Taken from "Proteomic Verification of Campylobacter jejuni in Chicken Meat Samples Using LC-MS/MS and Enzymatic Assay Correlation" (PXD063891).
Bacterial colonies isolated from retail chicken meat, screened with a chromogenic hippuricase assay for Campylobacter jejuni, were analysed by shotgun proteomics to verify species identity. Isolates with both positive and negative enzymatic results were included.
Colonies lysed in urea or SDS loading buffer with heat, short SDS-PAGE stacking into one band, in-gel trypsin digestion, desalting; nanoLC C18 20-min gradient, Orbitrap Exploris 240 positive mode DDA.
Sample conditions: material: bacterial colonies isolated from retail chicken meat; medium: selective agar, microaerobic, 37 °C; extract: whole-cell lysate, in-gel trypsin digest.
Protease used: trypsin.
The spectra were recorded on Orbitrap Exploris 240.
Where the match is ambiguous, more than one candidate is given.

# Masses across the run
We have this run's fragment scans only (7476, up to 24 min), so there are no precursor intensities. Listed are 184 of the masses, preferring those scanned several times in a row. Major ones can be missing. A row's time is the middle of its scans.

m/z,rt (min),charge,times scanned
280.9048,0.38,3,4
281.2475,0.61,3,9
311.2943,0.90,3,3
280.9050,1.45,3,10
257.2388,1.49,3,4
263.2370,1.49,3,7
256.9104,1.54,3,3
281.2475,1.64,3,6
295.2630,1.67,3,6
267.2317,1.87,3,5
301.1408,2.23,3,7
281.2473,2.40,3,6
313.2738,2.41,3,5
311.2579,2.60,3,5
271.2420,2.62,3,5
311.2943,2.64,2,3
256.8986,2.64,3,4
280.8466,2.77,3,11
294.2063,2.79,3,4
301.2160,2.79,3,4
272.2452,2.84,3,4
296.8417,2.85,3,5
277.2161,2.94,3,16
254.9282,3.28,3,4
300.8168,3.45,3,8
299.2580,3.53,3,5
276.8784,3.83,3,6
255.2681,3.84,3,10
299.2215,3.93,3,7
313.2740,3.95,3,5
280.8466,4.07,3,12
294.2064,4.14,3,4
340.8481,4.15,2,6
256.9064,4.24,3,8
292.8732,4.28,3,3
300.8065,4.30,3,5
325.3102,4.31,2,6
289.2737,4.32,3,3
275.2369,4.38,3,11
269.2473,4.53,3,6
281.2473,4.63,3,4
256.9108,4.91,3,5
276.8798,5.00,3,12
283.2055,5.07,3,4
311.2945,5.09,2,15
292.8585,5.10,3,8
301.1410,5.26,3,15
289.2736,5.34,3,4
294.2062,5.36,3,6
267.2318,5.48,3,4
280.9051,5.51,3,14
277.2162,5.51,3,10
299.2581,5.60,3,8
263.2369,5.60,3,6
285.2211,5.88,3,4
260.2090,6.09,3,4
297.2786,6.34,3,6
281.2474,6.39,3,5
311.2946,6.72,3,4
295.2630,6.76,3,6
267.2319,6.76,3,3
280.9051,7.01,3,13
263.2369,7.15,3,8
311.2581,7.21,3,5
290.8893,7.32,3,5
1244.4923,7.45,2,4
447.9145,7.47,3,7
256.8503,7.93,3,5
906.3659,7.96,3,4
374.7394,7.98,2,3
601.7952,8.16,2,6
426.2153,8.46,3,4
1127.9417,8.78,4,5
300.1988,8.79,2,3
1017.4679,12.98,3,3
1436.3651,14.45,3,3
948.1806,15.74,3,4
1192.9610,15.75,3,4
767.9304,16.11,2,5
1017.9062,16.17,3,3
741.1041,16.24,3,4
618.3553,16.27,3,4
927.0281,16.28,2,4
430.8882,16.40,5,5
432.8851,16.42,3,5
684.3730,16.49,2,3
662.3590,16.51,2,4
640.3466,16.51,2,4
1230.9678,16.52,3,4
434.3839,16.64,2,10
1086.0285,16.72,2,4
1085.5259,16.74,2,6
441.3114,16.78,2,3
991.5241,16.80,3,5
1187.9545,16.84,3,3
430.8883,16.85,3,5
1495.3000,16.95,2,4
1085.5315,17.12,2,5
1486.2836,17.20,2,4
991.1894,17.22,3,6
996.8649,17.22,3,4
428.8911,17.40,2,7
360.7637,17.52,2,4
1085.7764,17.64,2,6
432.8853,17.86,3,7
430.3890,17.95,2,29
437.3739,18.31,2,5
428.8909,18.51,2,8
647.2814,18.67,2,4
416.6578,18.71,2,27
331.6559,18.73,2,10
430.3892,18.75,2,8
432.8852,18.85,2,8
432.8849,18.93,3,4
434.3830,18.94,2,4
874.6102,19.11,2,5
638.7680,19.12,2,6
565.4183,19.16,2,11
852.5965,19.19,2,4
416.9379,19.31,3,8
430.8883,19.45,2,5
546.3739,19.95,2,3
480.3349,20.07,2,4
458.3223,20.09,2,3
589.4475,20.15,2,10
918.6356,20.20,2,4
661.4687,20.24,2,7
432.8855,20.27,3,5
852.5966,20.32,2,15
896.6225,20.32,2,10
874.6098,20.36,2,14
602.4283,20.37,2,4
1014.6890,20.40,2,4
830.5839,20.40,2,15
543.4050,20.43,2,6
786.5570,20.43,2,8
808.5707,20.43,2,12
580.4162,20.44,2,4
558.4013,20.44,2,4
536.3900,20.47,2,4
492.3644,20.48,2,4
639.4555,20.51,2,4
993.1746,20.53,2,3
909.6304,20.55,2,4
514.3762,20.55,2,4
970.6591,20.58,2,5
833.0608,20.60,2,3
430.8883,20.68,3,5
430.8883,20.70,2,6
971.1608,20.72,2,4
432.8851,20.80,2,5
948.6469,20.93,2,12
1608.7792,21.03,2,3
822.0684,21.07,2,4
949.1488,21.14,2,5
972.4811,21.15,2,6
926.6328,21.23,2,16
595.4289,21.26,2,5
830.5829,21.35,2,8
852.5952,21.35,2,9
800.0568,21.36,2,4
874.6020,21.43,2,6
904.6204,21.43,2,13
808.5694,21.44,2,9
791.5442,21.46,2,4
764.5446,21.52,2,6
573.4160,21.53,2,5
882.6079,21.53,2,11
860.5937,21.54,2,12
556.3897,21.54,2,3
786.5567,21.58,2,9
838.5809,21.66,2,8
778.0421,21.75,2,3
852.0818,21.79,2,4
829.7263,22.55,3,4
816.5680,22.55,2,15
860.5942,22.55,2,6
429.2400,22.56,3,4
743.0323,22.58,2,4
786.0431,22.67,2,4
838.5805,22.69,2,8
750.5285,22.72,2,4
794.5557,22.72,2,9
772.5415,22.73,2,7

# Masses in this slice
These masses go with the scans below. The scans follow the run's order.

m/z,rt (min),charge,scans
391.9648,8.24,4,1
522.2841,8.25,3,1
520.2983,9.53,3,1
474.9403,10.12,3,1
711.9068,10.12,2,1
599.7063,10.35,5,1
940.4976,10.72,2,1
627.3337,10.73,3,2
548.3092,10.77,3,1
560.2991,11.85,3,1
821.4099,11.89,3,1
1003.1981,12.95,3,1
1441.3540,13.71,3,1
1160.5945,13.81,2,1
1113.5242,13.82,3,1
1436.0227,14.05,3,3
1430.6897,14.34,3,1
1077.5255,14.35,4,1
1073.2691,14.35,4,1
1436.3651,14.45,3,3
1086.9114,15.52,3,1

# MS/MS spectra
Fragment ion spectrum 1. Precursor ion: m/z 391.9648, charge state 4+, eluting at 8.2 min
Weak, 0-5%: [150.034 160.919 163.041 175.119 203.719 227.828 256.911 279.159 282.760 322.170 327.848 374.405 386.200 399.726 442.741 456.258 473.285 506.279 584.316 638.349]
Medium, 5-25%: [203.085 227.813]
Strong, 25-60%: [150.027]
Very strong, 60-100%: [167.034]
Identified fragments: 175.119 y1 +R, 506.279 y4 +VTM, 322.170 y5^2 +H, 386.200 y7^2 +GA, 442.741 y8^2 +I, 327.848 y9^3 +P, 456.258 b4, 584.316 b5 +Q
Interpretation: LREGQPIGAHVTMR
How sure: probable

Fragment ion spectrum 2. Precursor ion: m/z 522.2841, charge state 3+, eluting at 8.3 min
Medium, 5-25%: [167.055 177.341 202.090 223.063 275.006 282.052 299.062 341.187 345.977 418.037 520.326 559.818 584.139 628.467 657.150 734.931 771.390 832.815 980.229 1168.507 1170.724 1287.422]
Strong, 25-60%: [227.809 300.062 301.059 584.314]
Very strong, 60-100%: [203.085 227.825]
Identified fragments: 771.390 y7, 584.314 b5, 341.187 b6^2 +P
Interpretation: LREGQPIGAHVTMR
How sure: possible

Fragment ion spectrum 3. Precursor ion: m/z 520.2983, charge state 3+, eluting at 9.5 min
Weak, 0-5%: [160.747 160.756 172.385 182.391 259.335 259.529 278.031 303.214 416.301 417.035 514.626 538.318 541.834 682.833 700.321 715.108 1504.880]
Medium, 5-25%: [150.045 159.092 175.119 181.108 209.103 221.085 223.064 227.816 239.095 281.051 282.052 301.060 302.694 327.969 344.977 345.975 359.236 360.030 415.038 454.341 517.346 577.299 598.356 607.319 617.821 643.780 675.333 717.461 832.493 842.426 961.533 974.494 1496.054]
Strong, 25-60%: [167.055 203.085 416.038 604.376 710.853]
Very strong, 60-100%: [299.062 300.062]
Identified fragments: 175.119 y1 +R, 303.214 y2 +K, 416.301 y3 +I, 517.346 y4 +T, 604.376 y5 +S, 302.694 y5^2, 717.461 y6 +L, 359.236 y6^2, 832.493 y7 +D, 961.533 y8 +E, 598.356 b6, 842.426 b8 +ED, 514.626 prec-NH3^3
Interpretation: KLGGEIEDLSTIKR
How sure: confident

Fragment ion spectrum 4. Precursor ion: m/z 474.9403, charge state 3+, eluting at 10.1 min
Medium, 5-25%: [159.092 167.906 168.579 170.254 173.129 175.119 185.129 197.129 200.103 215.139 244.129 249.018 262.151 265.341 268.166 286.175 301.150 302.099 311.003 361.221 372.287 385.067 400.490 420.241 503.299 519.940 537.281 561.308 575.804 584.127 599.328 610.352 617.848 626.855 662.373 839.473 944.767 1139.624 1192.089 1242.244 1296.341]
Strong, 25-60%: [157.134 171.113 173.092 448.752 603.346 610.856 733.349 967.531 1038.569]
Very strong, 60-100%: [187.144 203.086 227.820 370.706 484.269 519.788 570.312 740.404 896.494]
Identified fragments: 175.119 y1 +R, 262.151 y2 +S, 361.221 y3 +V, 603.346 y5 +EL, 740.404 y6 +H, 370.706 y6^2, 839.473 y7 +V, 420.241 y7^2, 896.494 y8 +G, 448.752 y8^2, 967.531 y9 +A, 484.269 y9^2, 1038.569 y10 +A, 519.788 y10^2, 1139.624 y11 +T, 570.312 y11^2, 626.855 y12^2 +I, 662.373 y13^2 +A, 171.113 b2 +VA, 561.308 y11-H2O^2, 617.848 y12-H2O^2, 157.134 int(AI-CO), 173.092 int(TA), 185.129 int(AI), 187.144 int(IT-CO), 197.129 int(IT-H2O), 200.103 int(AAG), 215.139 int(IT), 244.129 int(TAA), 268.166 int(AIT-H2O), 286.175 int(AIT), 301.150 int(TAAG)
Interpretation: VAITAAGVHELVSR
How sure: confident

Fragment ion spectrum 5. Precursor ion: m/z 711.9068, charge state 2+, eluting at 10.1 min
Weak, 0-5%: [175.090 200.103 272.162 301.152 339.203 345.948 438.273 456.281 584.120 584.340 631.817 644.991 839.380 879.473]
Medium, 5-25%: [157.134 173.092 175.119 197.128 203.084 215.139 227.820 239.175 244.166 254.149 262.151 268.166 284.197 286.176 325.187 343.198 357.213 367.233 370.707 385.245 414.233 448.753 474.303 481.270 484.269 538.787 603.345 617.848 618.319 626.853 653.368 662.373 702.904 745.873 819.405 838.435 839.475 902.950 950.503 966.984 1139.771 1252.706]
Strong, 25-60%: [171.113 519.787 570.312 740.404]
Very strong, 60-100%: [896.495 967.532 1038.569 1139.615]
The same neutral mass as scan 4, in a different charge state and at about the same time. Recurring here: scan 4's y9, y9^2, y10, y10^2, y11, y11^2, y12^2 and y13^2.
Identified fragments: 175.119 y1 +R, 262.151 y2 +S, 474.303 y4 +LV, 603.345 y5 +E, 740.404 y6 +H, 839.475 y7 +V, 896.495 y8 +G, 448.753 y8^2, 967.532 y9 +A, 484.269 y9^2, 1038.569 y10 +A, 519.787 y10^2, 1139.615 y11 +T, 570.312 y11^2, 1252.706 y12 +I, 626.853 y12^2, 662.373 y13^2 +A, 171.113 b2 +VA, 284.197 b3 +I, 385.245 b4 +T, 456.281 b5 +A, 584.340 b7 +AG, 879.473 y8-NH3, 950.503 y9-NH3, 617.848 y12-H2O^2, 653.368 y13-H2O^2, 367.233 b4-H2O, 438.273 b5-H2O, 702.904 prec-H2O^2, 173.092 int(TA), 197.128 int(IT-H2O), 200.103 int(AAG), 215.139 int(IT), 268.166 int(AIT-H2O), 286.176 int(AIT), 301.152 int(TAAG), 357.213 int(AITA)
Interpretation: VAITAAGVHELVSR
How sure: confident

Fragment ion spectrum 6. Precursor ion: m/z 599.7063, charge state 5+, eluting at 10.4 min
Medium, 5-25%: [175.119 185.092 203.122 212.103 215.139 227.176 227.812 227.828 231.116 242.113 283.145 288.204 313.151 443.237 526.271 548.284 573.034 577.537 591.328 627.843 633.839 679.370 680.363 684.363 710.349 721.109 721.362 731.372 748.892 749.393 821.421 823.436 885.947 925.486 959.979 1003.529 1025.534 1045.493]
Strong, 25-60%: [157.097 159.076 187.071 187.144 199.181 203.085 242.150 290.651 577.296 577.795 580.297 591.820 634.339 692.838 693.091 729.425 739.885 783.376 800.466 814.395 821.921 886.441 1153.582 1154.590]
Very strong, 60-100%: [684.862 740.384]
Identified fragments: 175.119 y1 +R, 443.237 y5, 580.297 y6 +H, 290.651 y6^2, 679.370 y7 +V, 1003.529 y10 +PNL, 814.395 y24^3, 227.176 b2 +IL, 199.181 a2
Interpretation: ILVLDRDDADESTGHGSPLPNLVHGGPGR
How sure: probable

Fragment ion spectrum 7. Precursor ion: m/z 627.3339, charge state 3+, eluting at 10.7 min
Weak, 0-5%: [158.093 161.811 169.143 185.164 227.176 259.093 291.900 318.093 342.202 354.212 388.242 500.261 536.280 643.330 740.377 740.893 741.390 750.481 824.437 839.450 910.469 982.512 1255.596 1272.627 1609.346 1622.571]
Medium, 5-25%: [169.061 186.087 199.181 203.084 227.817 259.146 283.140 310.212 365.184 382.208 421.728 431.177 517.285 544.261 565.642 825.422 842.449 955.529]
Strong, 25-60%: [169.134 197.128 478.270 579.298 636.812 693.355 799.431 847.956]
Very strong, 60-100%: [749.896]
Identified fragments: 388.242 y3 +RGR, 517.285 y4 +E, 259.146 y4^2, 842.449 y7 +PID, 421.728 y7^2, 955.529 y8 +L, 478.270 y8^2, 579.298 y10^2 +SD, 1272.627 y11 +D, 636.812 y11^2, 693.355 y12^2 +I, 749.896 y13^2 +L, 799.431 y14^2 +V, 847.956 y15^2 +P, 565.642 y15^3, 186.087 b2 +AN, 283.140 b3 +P, 382.208 b4 +V, 500.261 y4-NH3, 824.437 y7-H2O, 825.422 y7-NH3, 1255.596 y11-NH3, 740.893 y13-H2O^2, 741.390 y13-NH3^2, 839.450 y15-NH3^2, 169.061 b2-NH3, 365.184 b4-NH3, 158.093 a2, 354.212 a4, 169.134 int(PV-CO), 197.128 int(PV), 199.181 int(LI-CO), 227.176 int(LI), 310.212 int(PVL), 318.093 int(DSD), 342.202 int(LID), 431.177 int(IDSD)
Interpretation: ANPVLIDSDLPIDERGR
How sure: confident

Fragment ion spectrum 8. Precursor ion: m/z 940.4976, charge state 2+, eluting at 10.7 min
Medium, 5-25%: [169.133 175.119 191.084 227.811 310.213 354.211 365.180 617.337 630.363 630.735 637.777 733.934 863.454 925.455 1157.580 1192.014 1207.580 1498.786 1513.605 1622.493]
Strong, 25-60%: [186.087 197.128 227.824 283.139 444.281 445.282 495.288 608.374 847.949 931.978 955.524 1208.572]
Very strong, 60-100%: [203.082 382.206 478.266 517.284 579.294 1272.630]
Same neutral mass as scan 7, at another charge and at about the same time. Recurring here: that scan's b3, b4, y4, y8, y8^2, y10^2, y11 and y15^2.
Identified fragments: 175.119 y1 +R, 517.284 y4 +ERG, 955.524 y8, 478.266 y8^2, 1157.580 y10 +SD, 579.294 y10^2, 1272.630 y11 +D, 1498.786 y13 +LI, 847.949 y15^2 +PV, 186.087 b2 +AN, 283.139 b3 +P, 382.206 b4 +V, 495.288 b5 +L, 608.374 b6 +I, 925.455 b9 +DSD, 365.180 b4-NH3, 354.211 a4, 931.978 prec-NH3^2, 169.133 int(PV-CO), 197.128 int(PV), 310.213 int(PVL)
Interpretation: ANPVLIDSDLPIDERGR
How sure: confident

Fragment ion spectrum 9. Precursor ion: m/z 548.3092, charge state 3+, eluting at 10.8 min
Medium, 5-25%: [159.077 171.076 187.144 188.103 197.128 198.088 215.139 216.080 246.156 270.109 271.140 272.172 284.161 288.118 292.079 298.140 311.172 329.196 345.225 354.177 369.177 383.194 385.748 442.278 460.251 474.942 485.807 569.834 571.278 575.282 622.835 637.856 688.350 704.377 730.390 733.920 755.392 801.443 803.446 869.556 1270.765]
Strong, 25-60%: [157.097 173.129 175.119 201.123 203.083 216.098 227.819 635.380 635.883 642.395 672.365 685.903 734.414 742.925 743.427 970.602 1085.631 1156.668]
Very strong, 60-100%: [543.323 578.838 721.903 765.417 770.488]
Identified fragments: 175.119 y1 +R, 345.225 y3 +AV, 460.251 y4 +D, 575.282 y5 +D, 801.443 y7 +LL, 622.835 y11^2, 672.365 y12^2 +V, 721.903 y13^2 +V, 765.417 y14^2 +S, 201.123 b2 +IS, 173.129 a2, 329.196 int(TRA)
Interpretation: ISVVTRADLLDDAVR
How sure: confident

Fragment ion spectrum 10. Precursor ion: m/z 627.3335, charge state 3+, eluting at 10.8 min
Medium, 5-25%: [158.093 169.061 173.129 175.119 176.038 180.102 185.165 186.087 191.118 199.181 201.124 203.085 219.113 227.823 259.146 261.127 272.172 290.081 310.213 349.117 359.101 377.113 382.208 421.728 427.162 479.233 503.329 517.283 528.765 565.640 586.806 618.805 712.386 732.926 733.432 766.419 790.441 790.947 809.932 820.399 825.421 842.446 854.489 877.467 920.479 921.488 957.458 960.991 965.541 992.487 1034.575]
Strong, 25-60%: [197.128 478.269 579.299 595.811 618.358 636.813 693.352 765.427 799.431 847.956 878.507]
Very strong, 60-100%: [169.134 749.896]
Same precursor as scan 7 and at about the same time. Shared peaks include scan 7's y8^2, y10^2, y11^2, y12^2, y13^2, y14^2, y15^2 and y15^3.
Identified fragments: 175.119 y1 +R, 517.283 y4 +ERG, 259.146 y4^2, 842.446 y7 +PID, 421.728 y7^2, 478.269 y8^2 +L, 579.299 y10^2 +SD, 636.813 y11^2 +D, 693.352 y12^2 +I, 749.896 y13^2 +L, 799.431 y14^2 +V, 847.956 y15^2 +P, 565.640 y15^3, 186.087 b2 +AN, 382.208 b4 +PV, 825.421 y7-NH3, 169.061 b2-NH3, 158.093 a2, 310.213 int(PVL)
Interpretation: ANPVLIDSDLPIDERGR
How sure: confident

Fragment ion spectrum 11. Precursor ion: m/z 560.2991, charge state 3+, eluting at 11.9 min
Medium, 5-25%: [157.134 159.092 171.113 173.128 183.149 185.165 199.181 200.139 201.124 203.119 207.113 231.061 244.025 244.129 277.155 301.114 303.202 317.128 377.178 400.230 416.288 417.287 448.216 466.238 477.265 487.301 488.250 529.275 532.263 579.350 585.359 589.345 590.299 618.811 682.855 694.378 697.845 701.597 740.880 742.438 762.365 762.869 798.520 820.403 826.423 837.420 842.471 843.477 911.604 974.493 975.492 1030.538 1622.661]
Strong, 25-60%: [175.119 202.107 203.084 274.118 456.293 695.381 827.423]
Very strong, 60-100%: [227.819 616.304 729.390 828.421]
Identified fragments: 244.129 y2 +PQ, 400.230 y3 +R, 529.275 y4 +E, 616.304 y5 +S, 729.390 y6 +L, 842.471 y7 +L, 488.250 b4, 837.420 b7 +VSY, 820.403 b7-NH3
Interpretation: LKDMVSYLLSERPQ
How sure: confident
Probably co-isolated: GSFMDYIGVK/2 at m/z 558.77, with 303.202 y3, 416.288 y4, 579.350 y5, 694.378 y6

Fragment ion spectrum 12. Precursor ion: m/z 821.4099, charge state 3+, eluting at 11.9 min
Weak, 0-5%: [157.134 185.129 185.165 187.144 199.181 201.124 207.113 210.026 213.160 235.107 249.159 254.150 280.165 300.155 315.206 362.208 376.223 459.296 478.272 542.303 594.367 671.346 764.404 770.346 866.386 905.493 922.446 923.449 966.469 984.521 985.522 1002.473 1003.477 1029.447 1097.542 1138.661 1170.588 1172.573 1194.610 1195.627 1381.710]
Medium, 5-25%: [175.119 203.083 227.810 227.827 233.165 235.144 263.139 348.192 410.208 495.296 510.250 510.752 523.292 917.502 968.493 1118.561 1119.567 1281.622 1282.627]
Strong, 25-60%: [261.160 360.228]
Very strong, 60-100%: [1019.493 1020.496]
Identified fragments: 175.119 y1 +R, 764.404 y7, 968.493 y9 +FG, 1097.542 y10 +E, 1282.627 y12 +GQ, 770.346 b7, 966.469 b9 +PV, 1172.573 y22-NH3^2
Interpretation: THLMDATPVTLGQEFGGYAAQVR
How sure: probable

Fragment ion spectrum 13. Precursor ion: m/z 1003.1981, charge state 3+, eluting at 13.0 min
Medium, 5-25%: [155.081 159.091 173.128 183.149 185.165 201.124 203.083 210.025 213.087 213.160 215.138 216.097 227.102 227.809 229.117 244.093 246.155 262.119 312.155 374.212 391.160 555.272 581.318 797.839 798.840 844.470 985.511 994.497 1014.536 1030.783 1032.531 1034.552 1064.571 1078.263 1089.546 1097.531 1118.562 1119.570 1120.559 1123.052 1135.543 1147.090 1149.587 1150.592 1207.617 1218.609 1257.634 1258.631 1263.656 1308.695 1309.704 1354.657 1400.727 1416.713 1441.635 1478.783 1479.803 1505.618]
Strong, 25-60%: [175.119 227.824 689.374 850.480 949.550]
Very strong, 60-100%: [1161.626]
Identified fragments: 175.119 y1 +R, 246.155 y2 +A, 850.480 y8, 949.550 y9 +V, 1064.571 y10 +D, 1161.626 y11 +P, 581.318 y11^2, 1308.695 y12 +F, 1478.783 y14 +GL, 213.160 b2 +IV, 844.470 b8, 1032.531 b10 +GM, 1258.631 b12 +PE, 1416.713 b14 +TG, 1014.536 b10-H2O, 185.165 a2, 216.097 int(GGT), 312.155 int(PDV), 1309.704 y12 M+1
Interpretation: IVTDSTKVGMPETGIGLFPDVGGTYLLAR
How sure: probable

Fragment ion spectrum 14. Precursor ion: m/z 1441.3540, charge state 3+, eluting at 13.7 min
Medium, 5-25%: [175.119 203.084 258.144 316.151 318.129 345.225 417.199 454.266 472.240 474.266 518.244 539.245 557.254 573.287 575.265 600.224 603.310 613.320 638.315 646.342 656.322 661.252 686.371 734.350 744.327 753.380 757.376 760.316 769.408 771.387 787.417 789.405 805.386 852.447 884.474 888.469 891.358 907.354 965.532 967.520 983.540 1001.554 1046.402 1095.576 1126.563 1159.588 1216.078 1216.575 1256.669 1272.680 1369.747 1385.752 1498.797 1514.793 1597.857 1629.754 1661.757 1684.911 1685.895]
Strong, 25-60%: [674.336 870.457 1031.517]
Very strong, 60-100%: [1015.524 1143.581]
Identified fragments: 175.119 y1 +R, 345.225 y3 +GL, 474.266 y4 +E, 603.310 y5 +E, 734.350 y6 +M, 805.386 y7 +A, 1015.524 y9 +PI, 1143.581 y10 +Q, 1256.669 y11 +I, 1369.747 y12 +L, 1498.797 y13 +E, 1597.857 y14 +V, 1216.078 y22^2, 318.129 b3 +TTD, 417.199 b4 +V, 518.244 b5 +T, 575.265 b6 +G, 674.336 b7 +V, 787.417 b8 +I, 888.469 b9 +T, 1001.554 b10 +L, 1126.563 y10-NH3, 557.254 b6-H2O, 656.322 b7-H2O, 769.408 b8-H2O, 870.457 b9-H2O, 983.540 b10-H2O, 646.342 a7, 203.084 int(AM), 258.144 int(VTG), 316.151 int(TDV), 600.224 int(PGDNTD), 1216.575 y22^2 M+1
Interpretation: TTDVTGVITLPEGTEMVM[Oxidation]PGDNTDM[Oxidation]SVELIQPIAMEEGLR
How sure: possible
Lower-ranked matches: TTDVTGVITLPEGTEM[Oxidation]VMPGDNTDM[Oxidation]SVELIQPIAMEEGLR, possible
The peaks do not settle the modification site.

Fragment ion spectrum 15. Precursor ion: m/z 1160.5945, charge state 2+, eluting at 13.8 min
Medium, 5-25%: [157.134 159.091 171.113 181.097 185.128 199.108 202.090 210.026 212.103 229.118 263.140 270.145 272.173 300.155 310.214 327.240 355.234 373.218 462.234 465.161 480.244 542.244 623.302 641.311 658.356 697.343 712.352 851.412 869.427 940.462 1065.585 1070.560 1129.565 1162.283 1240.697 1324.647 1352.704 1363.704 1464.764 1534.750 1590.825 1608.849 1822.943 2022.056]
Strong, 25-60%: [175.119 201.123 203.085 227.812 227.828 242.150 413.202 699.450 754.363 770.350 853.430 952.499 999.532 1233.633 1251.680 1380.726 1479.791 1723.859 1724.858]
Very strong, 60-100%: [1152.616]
Identified fragments: 175.119 y1 +R, 697.343 y6, 754.363 y7 +G, 853.430 y8 +V, 952.499 y9 +V, 1065.585 y10 +I, 1152.616 y11 +S, 1251.680 y12 +V, 1380.726 y13 +E, 1479.791 y14 +V, 1608.849 y15 +E, 1723.859 y16 +D, 1822.943 y17 +V, 229.118 b2 +EV, 300.155 b3 +A, 712.352 b7, 940.462 b9 +EV, 1363.704 y13-NH3, 1590.825 y15-H2O, 480.244 b5-H2O, 201.123 a2, 171.113 int(VA), 181.097 int(PT-H2O), 199.108 int(PT), 270.145 int(APT), 413.202 int(PTVD), 542.244 int(PTVDE), 641.311 int(PTVDEV), 1724.858 y16 M+1
Interpretation: EVAPTVDEVEVSIVVGGGNFFR
How sure: confident

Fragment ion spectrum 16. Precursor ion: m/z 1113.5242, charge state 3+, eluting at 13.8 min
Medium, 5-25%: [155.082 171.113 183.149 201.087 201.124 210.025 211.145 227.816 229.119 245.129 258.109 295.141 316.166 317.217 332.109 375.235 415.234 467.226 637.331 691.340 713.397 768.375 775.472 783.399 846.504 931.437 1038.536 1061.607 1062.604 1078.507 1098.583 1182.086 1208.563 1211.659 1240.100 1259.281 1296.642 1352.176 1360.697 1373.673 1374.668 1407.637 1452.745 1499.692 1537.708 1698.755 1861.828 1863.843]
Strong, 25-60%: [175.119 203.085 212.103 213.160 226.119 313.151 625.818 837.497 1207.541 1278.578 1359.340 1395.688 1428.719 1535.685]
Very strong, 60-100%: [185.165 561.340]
Identified fragments: 175.119 y1 +R, 375.235 y3 +SI, 637.331 y5 +FD, 768.375 y6 +M, 931.437 y7 +Y, 1078.507 y8 +F, 1207.541 y9 +E, 1278.578 y10 +A, 1407.637 y11 +E, 1535.685 y13 +GA, 1698.755 y14 +Y, 1861.828 y15 +Y, 201.087 b2 +AE, 1360.697 b13-H2O, 258.109 int(GAE)
Interpretation: AEKYLQSTGIADTVYYGAEAEFYMFDSIR
How sure: probable

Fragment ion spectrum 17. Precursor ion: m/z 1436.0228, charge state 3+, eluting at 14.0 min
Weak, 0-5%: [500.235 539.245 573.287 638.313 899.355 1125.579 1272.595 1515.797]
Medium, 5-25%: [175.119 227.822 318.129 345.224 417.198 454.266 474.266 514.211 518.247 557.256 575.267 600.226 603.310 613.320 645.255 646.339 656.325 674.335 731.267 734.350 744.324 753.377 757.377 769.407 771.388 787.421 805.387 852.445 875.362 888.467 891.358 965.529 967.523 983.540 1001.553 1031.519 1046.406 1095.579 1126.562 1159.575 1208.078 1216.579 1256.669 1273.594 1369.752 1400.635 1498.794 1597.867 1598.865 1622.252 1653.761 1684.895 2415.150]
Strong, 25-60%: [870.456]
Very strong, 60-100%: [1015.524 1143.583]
Identified fragments: 175.119 y1 +R, 345.224 y3 +GL, 474.266 y4 +E, 603.310 y5 +E, 734.350 y6 +M, 805.387 y7 +A, 1015.524 y9 +PI, 1143.583 y10 +Q, 1256.669 y11 +I, 1369.752 y12 +L, 1498.794 y13 +E, 1597.867 y14 +V, 1684.895 y15 +S, 2415.150 y22, 1208.078 y22^2, 1273.594 y23^2 +M, 318.129 b3 +TTD, 417.198 b4 +V, 518.247 b5 +T, 575.267 b6 +G, 674.335 b7 +V, 787.421 b8 +I, 888.467 b9 +T, 1001.553 b10 +L, 1125.579 y10-H2O, 1126.562 y10-NH3, 500.235 b5-H2O, 557.256 b6-H2O, 656.325 b7-H2O, 769.407 b8-H2O, 870.456 b9-H2O, 983.540 b10-H2O, 646.339 a7, 514.211 int(PEGTE), 600.226 int(PGDNTD), 1598.865 y14 M+1
Interpretation: TTDVTGVITLPEGTEM[Oxidation]VMPGDNTDMSVELIQPIAMEEGLR
How sure: likely
Lower-ranked matches: TTDVTGVITLPEGTEMVM[Oxidation]PGDNTDMSVELIQPIAMEEGLR, unlikely
The peaks do not settle the modification site.

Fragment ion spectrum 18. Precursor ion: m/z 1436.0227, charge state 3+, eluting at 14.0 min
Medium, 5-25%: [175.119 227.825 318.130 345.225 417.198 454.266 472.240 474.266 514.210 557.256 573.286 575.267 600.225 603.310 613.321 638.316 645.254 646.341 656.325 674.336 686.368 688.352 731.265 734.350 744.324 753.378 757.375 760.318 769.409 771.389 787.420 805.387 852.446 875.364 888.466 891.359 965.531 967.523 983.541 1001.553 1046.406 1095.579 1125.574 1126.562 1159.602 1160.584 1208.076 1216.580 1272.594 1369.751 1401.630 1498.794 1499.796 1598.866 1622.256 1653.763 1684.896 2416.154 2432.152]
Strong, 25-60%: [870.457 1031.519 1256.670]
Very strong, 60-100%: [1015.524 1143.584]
Identified fragments: 175.119 y1 +R, 345.225 y3 +GL, 474.266 y4 +E, 603.310 y5 +E, 734.350 y6 +M, 805.387 y7 +A, 1015.524 y9 +PI, 1143.584 y10 +Q, 1256.670 y11 +I, 1369.751 y12 +L, 1498.794 y13 +E, 1684.896 y15 +SV, 1208.076 y22^2, 318.130 b3 +TTD, 417.198 b4 +V, 575.267 b6 +TG, 674.336 b7 +V, 787.420 b8 +I, 888.466 b9 +T, 1001.553 b10 +L, 1125.574 y10-H2O, 1126.562 y10-NH3, 1272.594 y23-H2O^2, 557.256 b6-H2O, 656.325 b7-H2O, 769.409 b8-H2O, 870.457 b9-H2O, 983.541 b10-H2O, 646.341 a7, 514.210 int(PEGTE), 600.225 int(PGDNTD), 645.254 int(PEGTEM), 1499.796 y13 M+1
Interpretation: TTDVTGVITLPEGTEMVM[Oxidation]PGDNTDMSVELIQPIAMEEGLR
How sure: possible
Lower-ranked matches: TTDVTGVITLPEGTEM[Oxidation]VMPGDNTDMSVELIQPIAMEEGLR, possible
The peaks do not settle the modification site.

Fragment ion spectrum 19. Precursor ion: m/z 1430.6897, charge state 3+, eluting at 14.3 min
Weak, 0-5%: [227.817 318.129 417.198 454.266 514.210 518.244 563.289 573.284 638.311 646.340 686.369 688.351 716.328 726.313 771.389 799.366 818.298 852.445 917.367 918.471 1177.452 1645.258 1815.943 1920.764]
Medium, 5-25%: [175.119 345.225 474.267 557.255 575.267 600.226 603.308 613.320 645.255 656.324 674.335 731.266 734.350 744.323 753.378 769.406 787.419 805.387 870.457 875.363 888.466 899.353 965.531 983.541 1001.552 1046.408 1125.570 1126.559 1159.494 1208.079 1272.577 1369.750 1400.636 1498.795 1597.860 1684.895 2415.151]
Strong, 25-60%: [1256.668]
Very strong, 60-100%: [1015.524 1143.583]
Identified fragments: 175.119 y1 +R, 345.225 y3 +GL, 474.267 y4 +E, 603.308 y5 +E, 734.350 y6 +M, 805.387 y7 +A, 918.471 y8 +I, 1015.524 y9 +P, 1143.583 y10 +Q, 1256.668 y11 +I, 1369.750 y12 +L, 1498.795 y13 +E, 1597.860 y14 +V, 1684.895 y15 +S, 1815.943 y16 +M, 2415.151 y22, 1208.079 y22^2, 1645.258 y30^2, 318.129 b3 +TTD, 417.198 b4 +V, 518.244 b5 +T, 575.267 b6 +G, 674.335 b7 +V, 787.419 b8 +I, 888.466 b9 +T, 1001.552 b10 +L, 1125.570 y10-H2O, 1126.559 y10-NH3, 563.289 y10-H2O^2, 557.255 b6-H2O, 656.324 b7-H2O, 769.406 b8-H2O, 870.457 b9-H2O, 983.541 b10-H2O, 646.340 a7, 600.226 int(PGDNTD), 645.255 int(PEGTEM)
Interpretation: TTDVTGVITLPEGTEMVMPGDNTDMSVELIQPIAMEEGLR
How sure: confident

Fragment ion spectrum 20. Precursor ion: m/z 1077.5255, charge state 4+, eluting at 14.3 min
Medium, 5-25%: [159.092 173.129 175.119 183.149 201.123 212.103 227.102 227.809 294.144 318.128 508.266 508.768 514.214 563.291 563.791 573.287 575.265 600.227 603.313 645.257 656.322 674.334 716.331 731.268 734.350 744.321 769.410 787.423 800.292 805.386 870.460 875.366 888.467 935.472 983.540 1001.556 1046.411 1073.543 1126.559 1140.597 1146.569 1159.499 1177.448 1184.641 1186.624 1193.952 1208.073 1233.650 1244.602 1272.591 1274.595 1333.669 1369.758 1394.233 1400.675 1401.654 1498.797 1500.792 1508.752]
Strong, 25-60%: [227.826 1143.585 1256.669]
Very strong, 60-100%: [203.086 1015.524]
Identified fragments: 175.119 y1 +R, 603.313 y5, 734.350 y6 +M, 805.386 y7 +A, 1015.524 y9 +PI, 508.266 y9^2, 1143.585 y10 +Q, 1256.669 y11 +I, 1369.758 y12 +L, 1498.797 y13 +E, 1073.543 y19^2, 1208.073 y22^2 +PGD, 318.128 b3 +TTD, 575.265 b6 +VTG, 674.334 b7 +V, 787.423 b8 +I, 888.467 b9 +T, 1001.556 b10 +L, 716.331 y6-H2O, 1126.559 y10-NH3, 563.291 y10-H2O^2, 563.791 y10-NH3^2, 656.322 b7-H2O, 769.410 b8-H2O, 870.460 b9-H2O, 983.540 b10-H2O, 173.129 int(VT-CO), 201.123 int(VT), 203.086 int(AM), 227.102 int(PE), 514.214 int(PEGTE), 600.227 int(PGDNTD), 508.768 y9^2 M+1
Interpretation: TTDVTGVITLPEGTEM[Oxidation]VMPGDNTDMSVELIQPIAMEEGLR via the M+1 peak
How sure: possible
Lower-ranked matches: TTDVTGVITLPEGTEMVM[Oxidation]PGDNTDMSVELIQPIAMEEGLR via the M+1 peak, possible; TTDVTGVITLPEGTEMVMPGDNTDM[Oxidation]SVELIQPIAMEEGLR via the M+1 peak, unlikely
The peaks do not settle the modification site.

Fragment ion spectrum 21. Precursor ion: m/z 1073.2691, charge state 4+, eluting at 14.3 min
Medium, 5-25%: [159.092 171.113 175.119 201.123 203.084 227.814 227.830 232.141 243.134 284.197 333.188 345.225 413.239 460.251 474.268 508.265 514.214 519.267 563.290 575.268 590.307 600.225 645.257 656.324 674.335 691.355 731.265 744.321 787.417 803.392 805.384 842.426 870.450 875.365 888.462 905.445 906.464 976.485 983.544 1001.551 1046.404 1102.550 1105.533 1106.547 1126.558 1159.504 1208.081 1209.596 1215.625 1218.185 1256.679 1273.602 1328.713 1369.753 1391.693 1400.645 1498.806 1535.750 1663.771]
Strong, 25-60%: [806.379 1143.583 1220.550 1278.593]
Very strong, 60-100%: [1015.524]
Same neutral mass as scan 19, in a different charge state and at about the same time. Recurring here: scan 19's y4, y7, y9, y10, y11, y12, y13 and y22^2.
Identified fragments: 175.119 y1 +R, 345.225 y3 +GL, 474.268 y4 +E, 805.384 y7 +AME, 1015.524 y9 +PI, 508.265 y9^2, 1143.583 y10 +Q, 1256.679 y11 +I, 1369.753 y12 +L, 1498.806 y13 +E, 1208.081 y22^2, 1273.602 y23^2 +M, 575.268 b6, 674.335 b7 +V, 787.417 b8 +I, 888.462 b9 +T, 1001.551 b10 +L, 1126.558 y10-NH3, 563.290 y10-H2O^2, 656.324 b7-H2O, 870.450 b9-H2O, 983.544 b10-H2O, 201.123 int(VT), 203.084 int(AM), 243.134 int(EL), 514.214 int(PEGTE), 600.225 int(PGDNTD), 645.257 int(PEGTEM)
Interpretation: TTDVTGVITLPEGTEMVMPGDNTDMSVELIQPIAMEEGLR
How sure: probable
Probably co-isolated: AVLELGGSDPYIILDTDNLDEAVDTAWGTR/3 at m/z 1073.86, with 171.113 b2, 284.197 b3, 333.188 y3, 413.239 b4, 519.267 y4, 590.307 y5, 691.355 y6, 806.379 y7, 842.426 b9, 905.445 y8, 976.485 y9, 1105.533 y10, 1215.625 b12, 1220.550 y11, 1328.713 b13

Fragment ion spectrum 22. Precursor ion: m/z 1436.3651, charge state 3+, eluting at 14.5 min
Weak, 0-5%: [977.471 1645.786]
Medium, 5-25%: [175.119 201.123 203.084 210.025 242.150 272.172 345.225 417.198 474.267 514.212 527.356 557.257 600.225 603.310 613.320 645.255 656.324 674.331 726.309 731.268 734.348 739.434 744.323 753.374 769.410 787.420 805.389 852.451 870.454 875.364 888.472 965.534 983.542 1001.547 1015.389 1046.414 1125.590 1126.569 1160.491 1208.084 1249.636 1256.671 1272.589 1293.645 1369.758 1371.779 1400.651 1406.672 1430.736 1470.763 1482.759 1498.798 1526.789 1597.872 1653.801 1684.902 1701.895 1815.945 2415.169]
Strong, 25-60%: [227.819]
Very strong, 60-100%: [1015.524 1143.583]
Identified fragments: 175.119 y1 +R, 345.225 y3 +GL, 474.267 y4 +E, 603.310 y5 +E, 734.348 y6 +M, 805.389 y7 +A, 1015.524 y9 +PI, 1143.583 y10 +Q, 1256.671 y11 +I, 1369.758 y12 +L, 1498.798 y13 +E, 1597.872 y14 +V, 1684.902 y15 +S, 1815.945 y16 +M, 2415.169 y22, 1208.084 y22^2, 417.198 b4, 674.331 b7 +TGV, 787.420 b8 +I, 888.472 b9 +T, 1001.547 b10 +L, 1645.786 b16, 1125.590 y10-H2O, 1126.569 y10-NH3, 1272.589 y23-H2O^2, 557.257 b6-H2O, 656.324 b7-H2O, 769.410 b8-H2O, 870.454 b9-H2O, 983.542 b10-H2O, 201.123 int(VT), 203.084 int(AM), 242.150 int(IQ), 514.212 int(PEGTE), 600.225 int(PGDNTD), 645.255 int(PEGTEM)
Interpretation: TTDVTGVITLPEGTEMVM[Oxidation]PGDNTDMSVELIQPIAMEEGLR via the M+1 peak
How sure: likely
Lower-ranked matches: TTDVTGVITLPEGTEM[Oxidation]VMPGDNTDMSVELIQPIAMEEGLR via the M+1 peak, unlikely
The peaks do not settle the modification site.

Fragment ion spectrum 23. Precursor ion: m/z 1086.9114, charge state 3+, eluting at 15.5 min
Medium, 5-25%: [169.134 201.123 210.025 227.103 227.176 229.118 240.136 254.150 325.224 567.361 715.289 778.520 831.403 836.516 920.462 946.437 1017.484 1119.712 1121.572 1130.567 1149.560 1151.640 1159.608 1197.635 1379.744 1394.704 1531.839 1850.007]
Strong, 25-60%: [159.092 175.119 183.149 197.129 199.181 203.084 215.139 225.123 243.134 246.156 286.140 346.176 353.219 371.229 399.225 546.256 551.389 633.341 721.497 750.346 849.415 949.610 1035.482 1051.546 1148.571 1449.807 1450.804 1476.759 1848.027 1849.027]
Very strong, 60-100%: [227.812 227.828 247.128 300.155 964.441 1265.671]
Identified fragments: 247.128 y2 +LD, 243.134 b2 +EL, 300.155 b3 +G, 399.225 b4 +V, 836.516 b8, 949.610 b9 +I, 1119.712 b11 +GL, 1848.027 b19, 229.118 y2-H2O, 225.123 b2-H2O, 353.219 b7-H2O^2, 1531.839 b16-NH3, 215.139 a2, 371.229 a4, 254.150 int(GVP), 325.224 int(PVK), 346.176 int(PFT), 546.256 int(PFTAE), 551.389 int(PVKLI), 1849.027 b19 M+1
Interpretation: ELGVPVKLIGLGEGADDLAPFTAEGFVEALLD via the M+3 peak
How sure: probable

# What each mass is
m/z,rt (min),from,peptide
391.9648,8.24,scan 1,LREGQPIGAHVTMR
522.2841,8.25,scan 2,LREGQPIGAHVTMR (uncertain)
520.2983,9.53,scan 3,KLGGEIEDLSTIKR
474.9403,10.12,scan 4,VAITAAGVHELVSR
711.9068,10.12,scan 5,VAITAAGVHELVSR
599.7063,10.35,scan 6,ILVLDRDDADESTGHGSPLPNLVHGGPGR
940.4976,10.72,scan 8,ANPVLIDSDLPIDERGR
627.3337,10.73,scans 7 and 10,ANPVLIDSDLPIDERGR
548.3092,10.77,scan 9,ISVVTRADLLDDAVR
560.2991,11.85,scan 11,LKDMVSYLLSERPQ
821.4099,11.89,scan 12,THLMDATPVTLGQEFGGYAAQVR
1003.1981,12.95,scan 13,IVTDSTKVGMPETGIGLFPDVGGTYLLAR
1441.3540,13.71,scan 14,TTDVTGVITLPEGTEMVM[Oxidation]PGDNTDM[Oxidation]SVELIQPIAMEEGLR (site uncertain)
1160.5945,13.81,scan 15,EVAPTVDEVEVSIVVGGGNFFR
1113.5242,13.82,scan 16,AEKYLQSTGIADTVYYGAEAEFYMFDSIR
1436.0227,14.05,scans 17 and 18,TTDVTGVITLPEGTEM[Oxidation]VMPGDNTDMSVELIQPIAMEEGLR (site uncertain)
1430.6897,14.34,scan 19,TTDVTGVITLPEGTEMVMPGDNTDMSVELIQPIAMEEGLR
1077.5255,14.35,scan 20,TTDVTGVITLPEGTEM[Oxidation]VMPGDNTDMSVELIQPIAMEEGLR via the M+1 peak (site uncertain)
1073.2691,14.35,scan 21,TTDVTGVITLPEGTEMVMPGDNTDMSVELIQPIAMEEGLR
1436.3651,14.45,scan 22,TTDVTGVITLPEGTEMVM[Oxidation]PGDNTDMSVELIQPIAMEEGLR via the M+1 peak (site uncertain)
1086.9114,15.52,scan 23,ELGVPVKLIGLGEGADDLAPFTAEGFVEALLD via the M+3 peak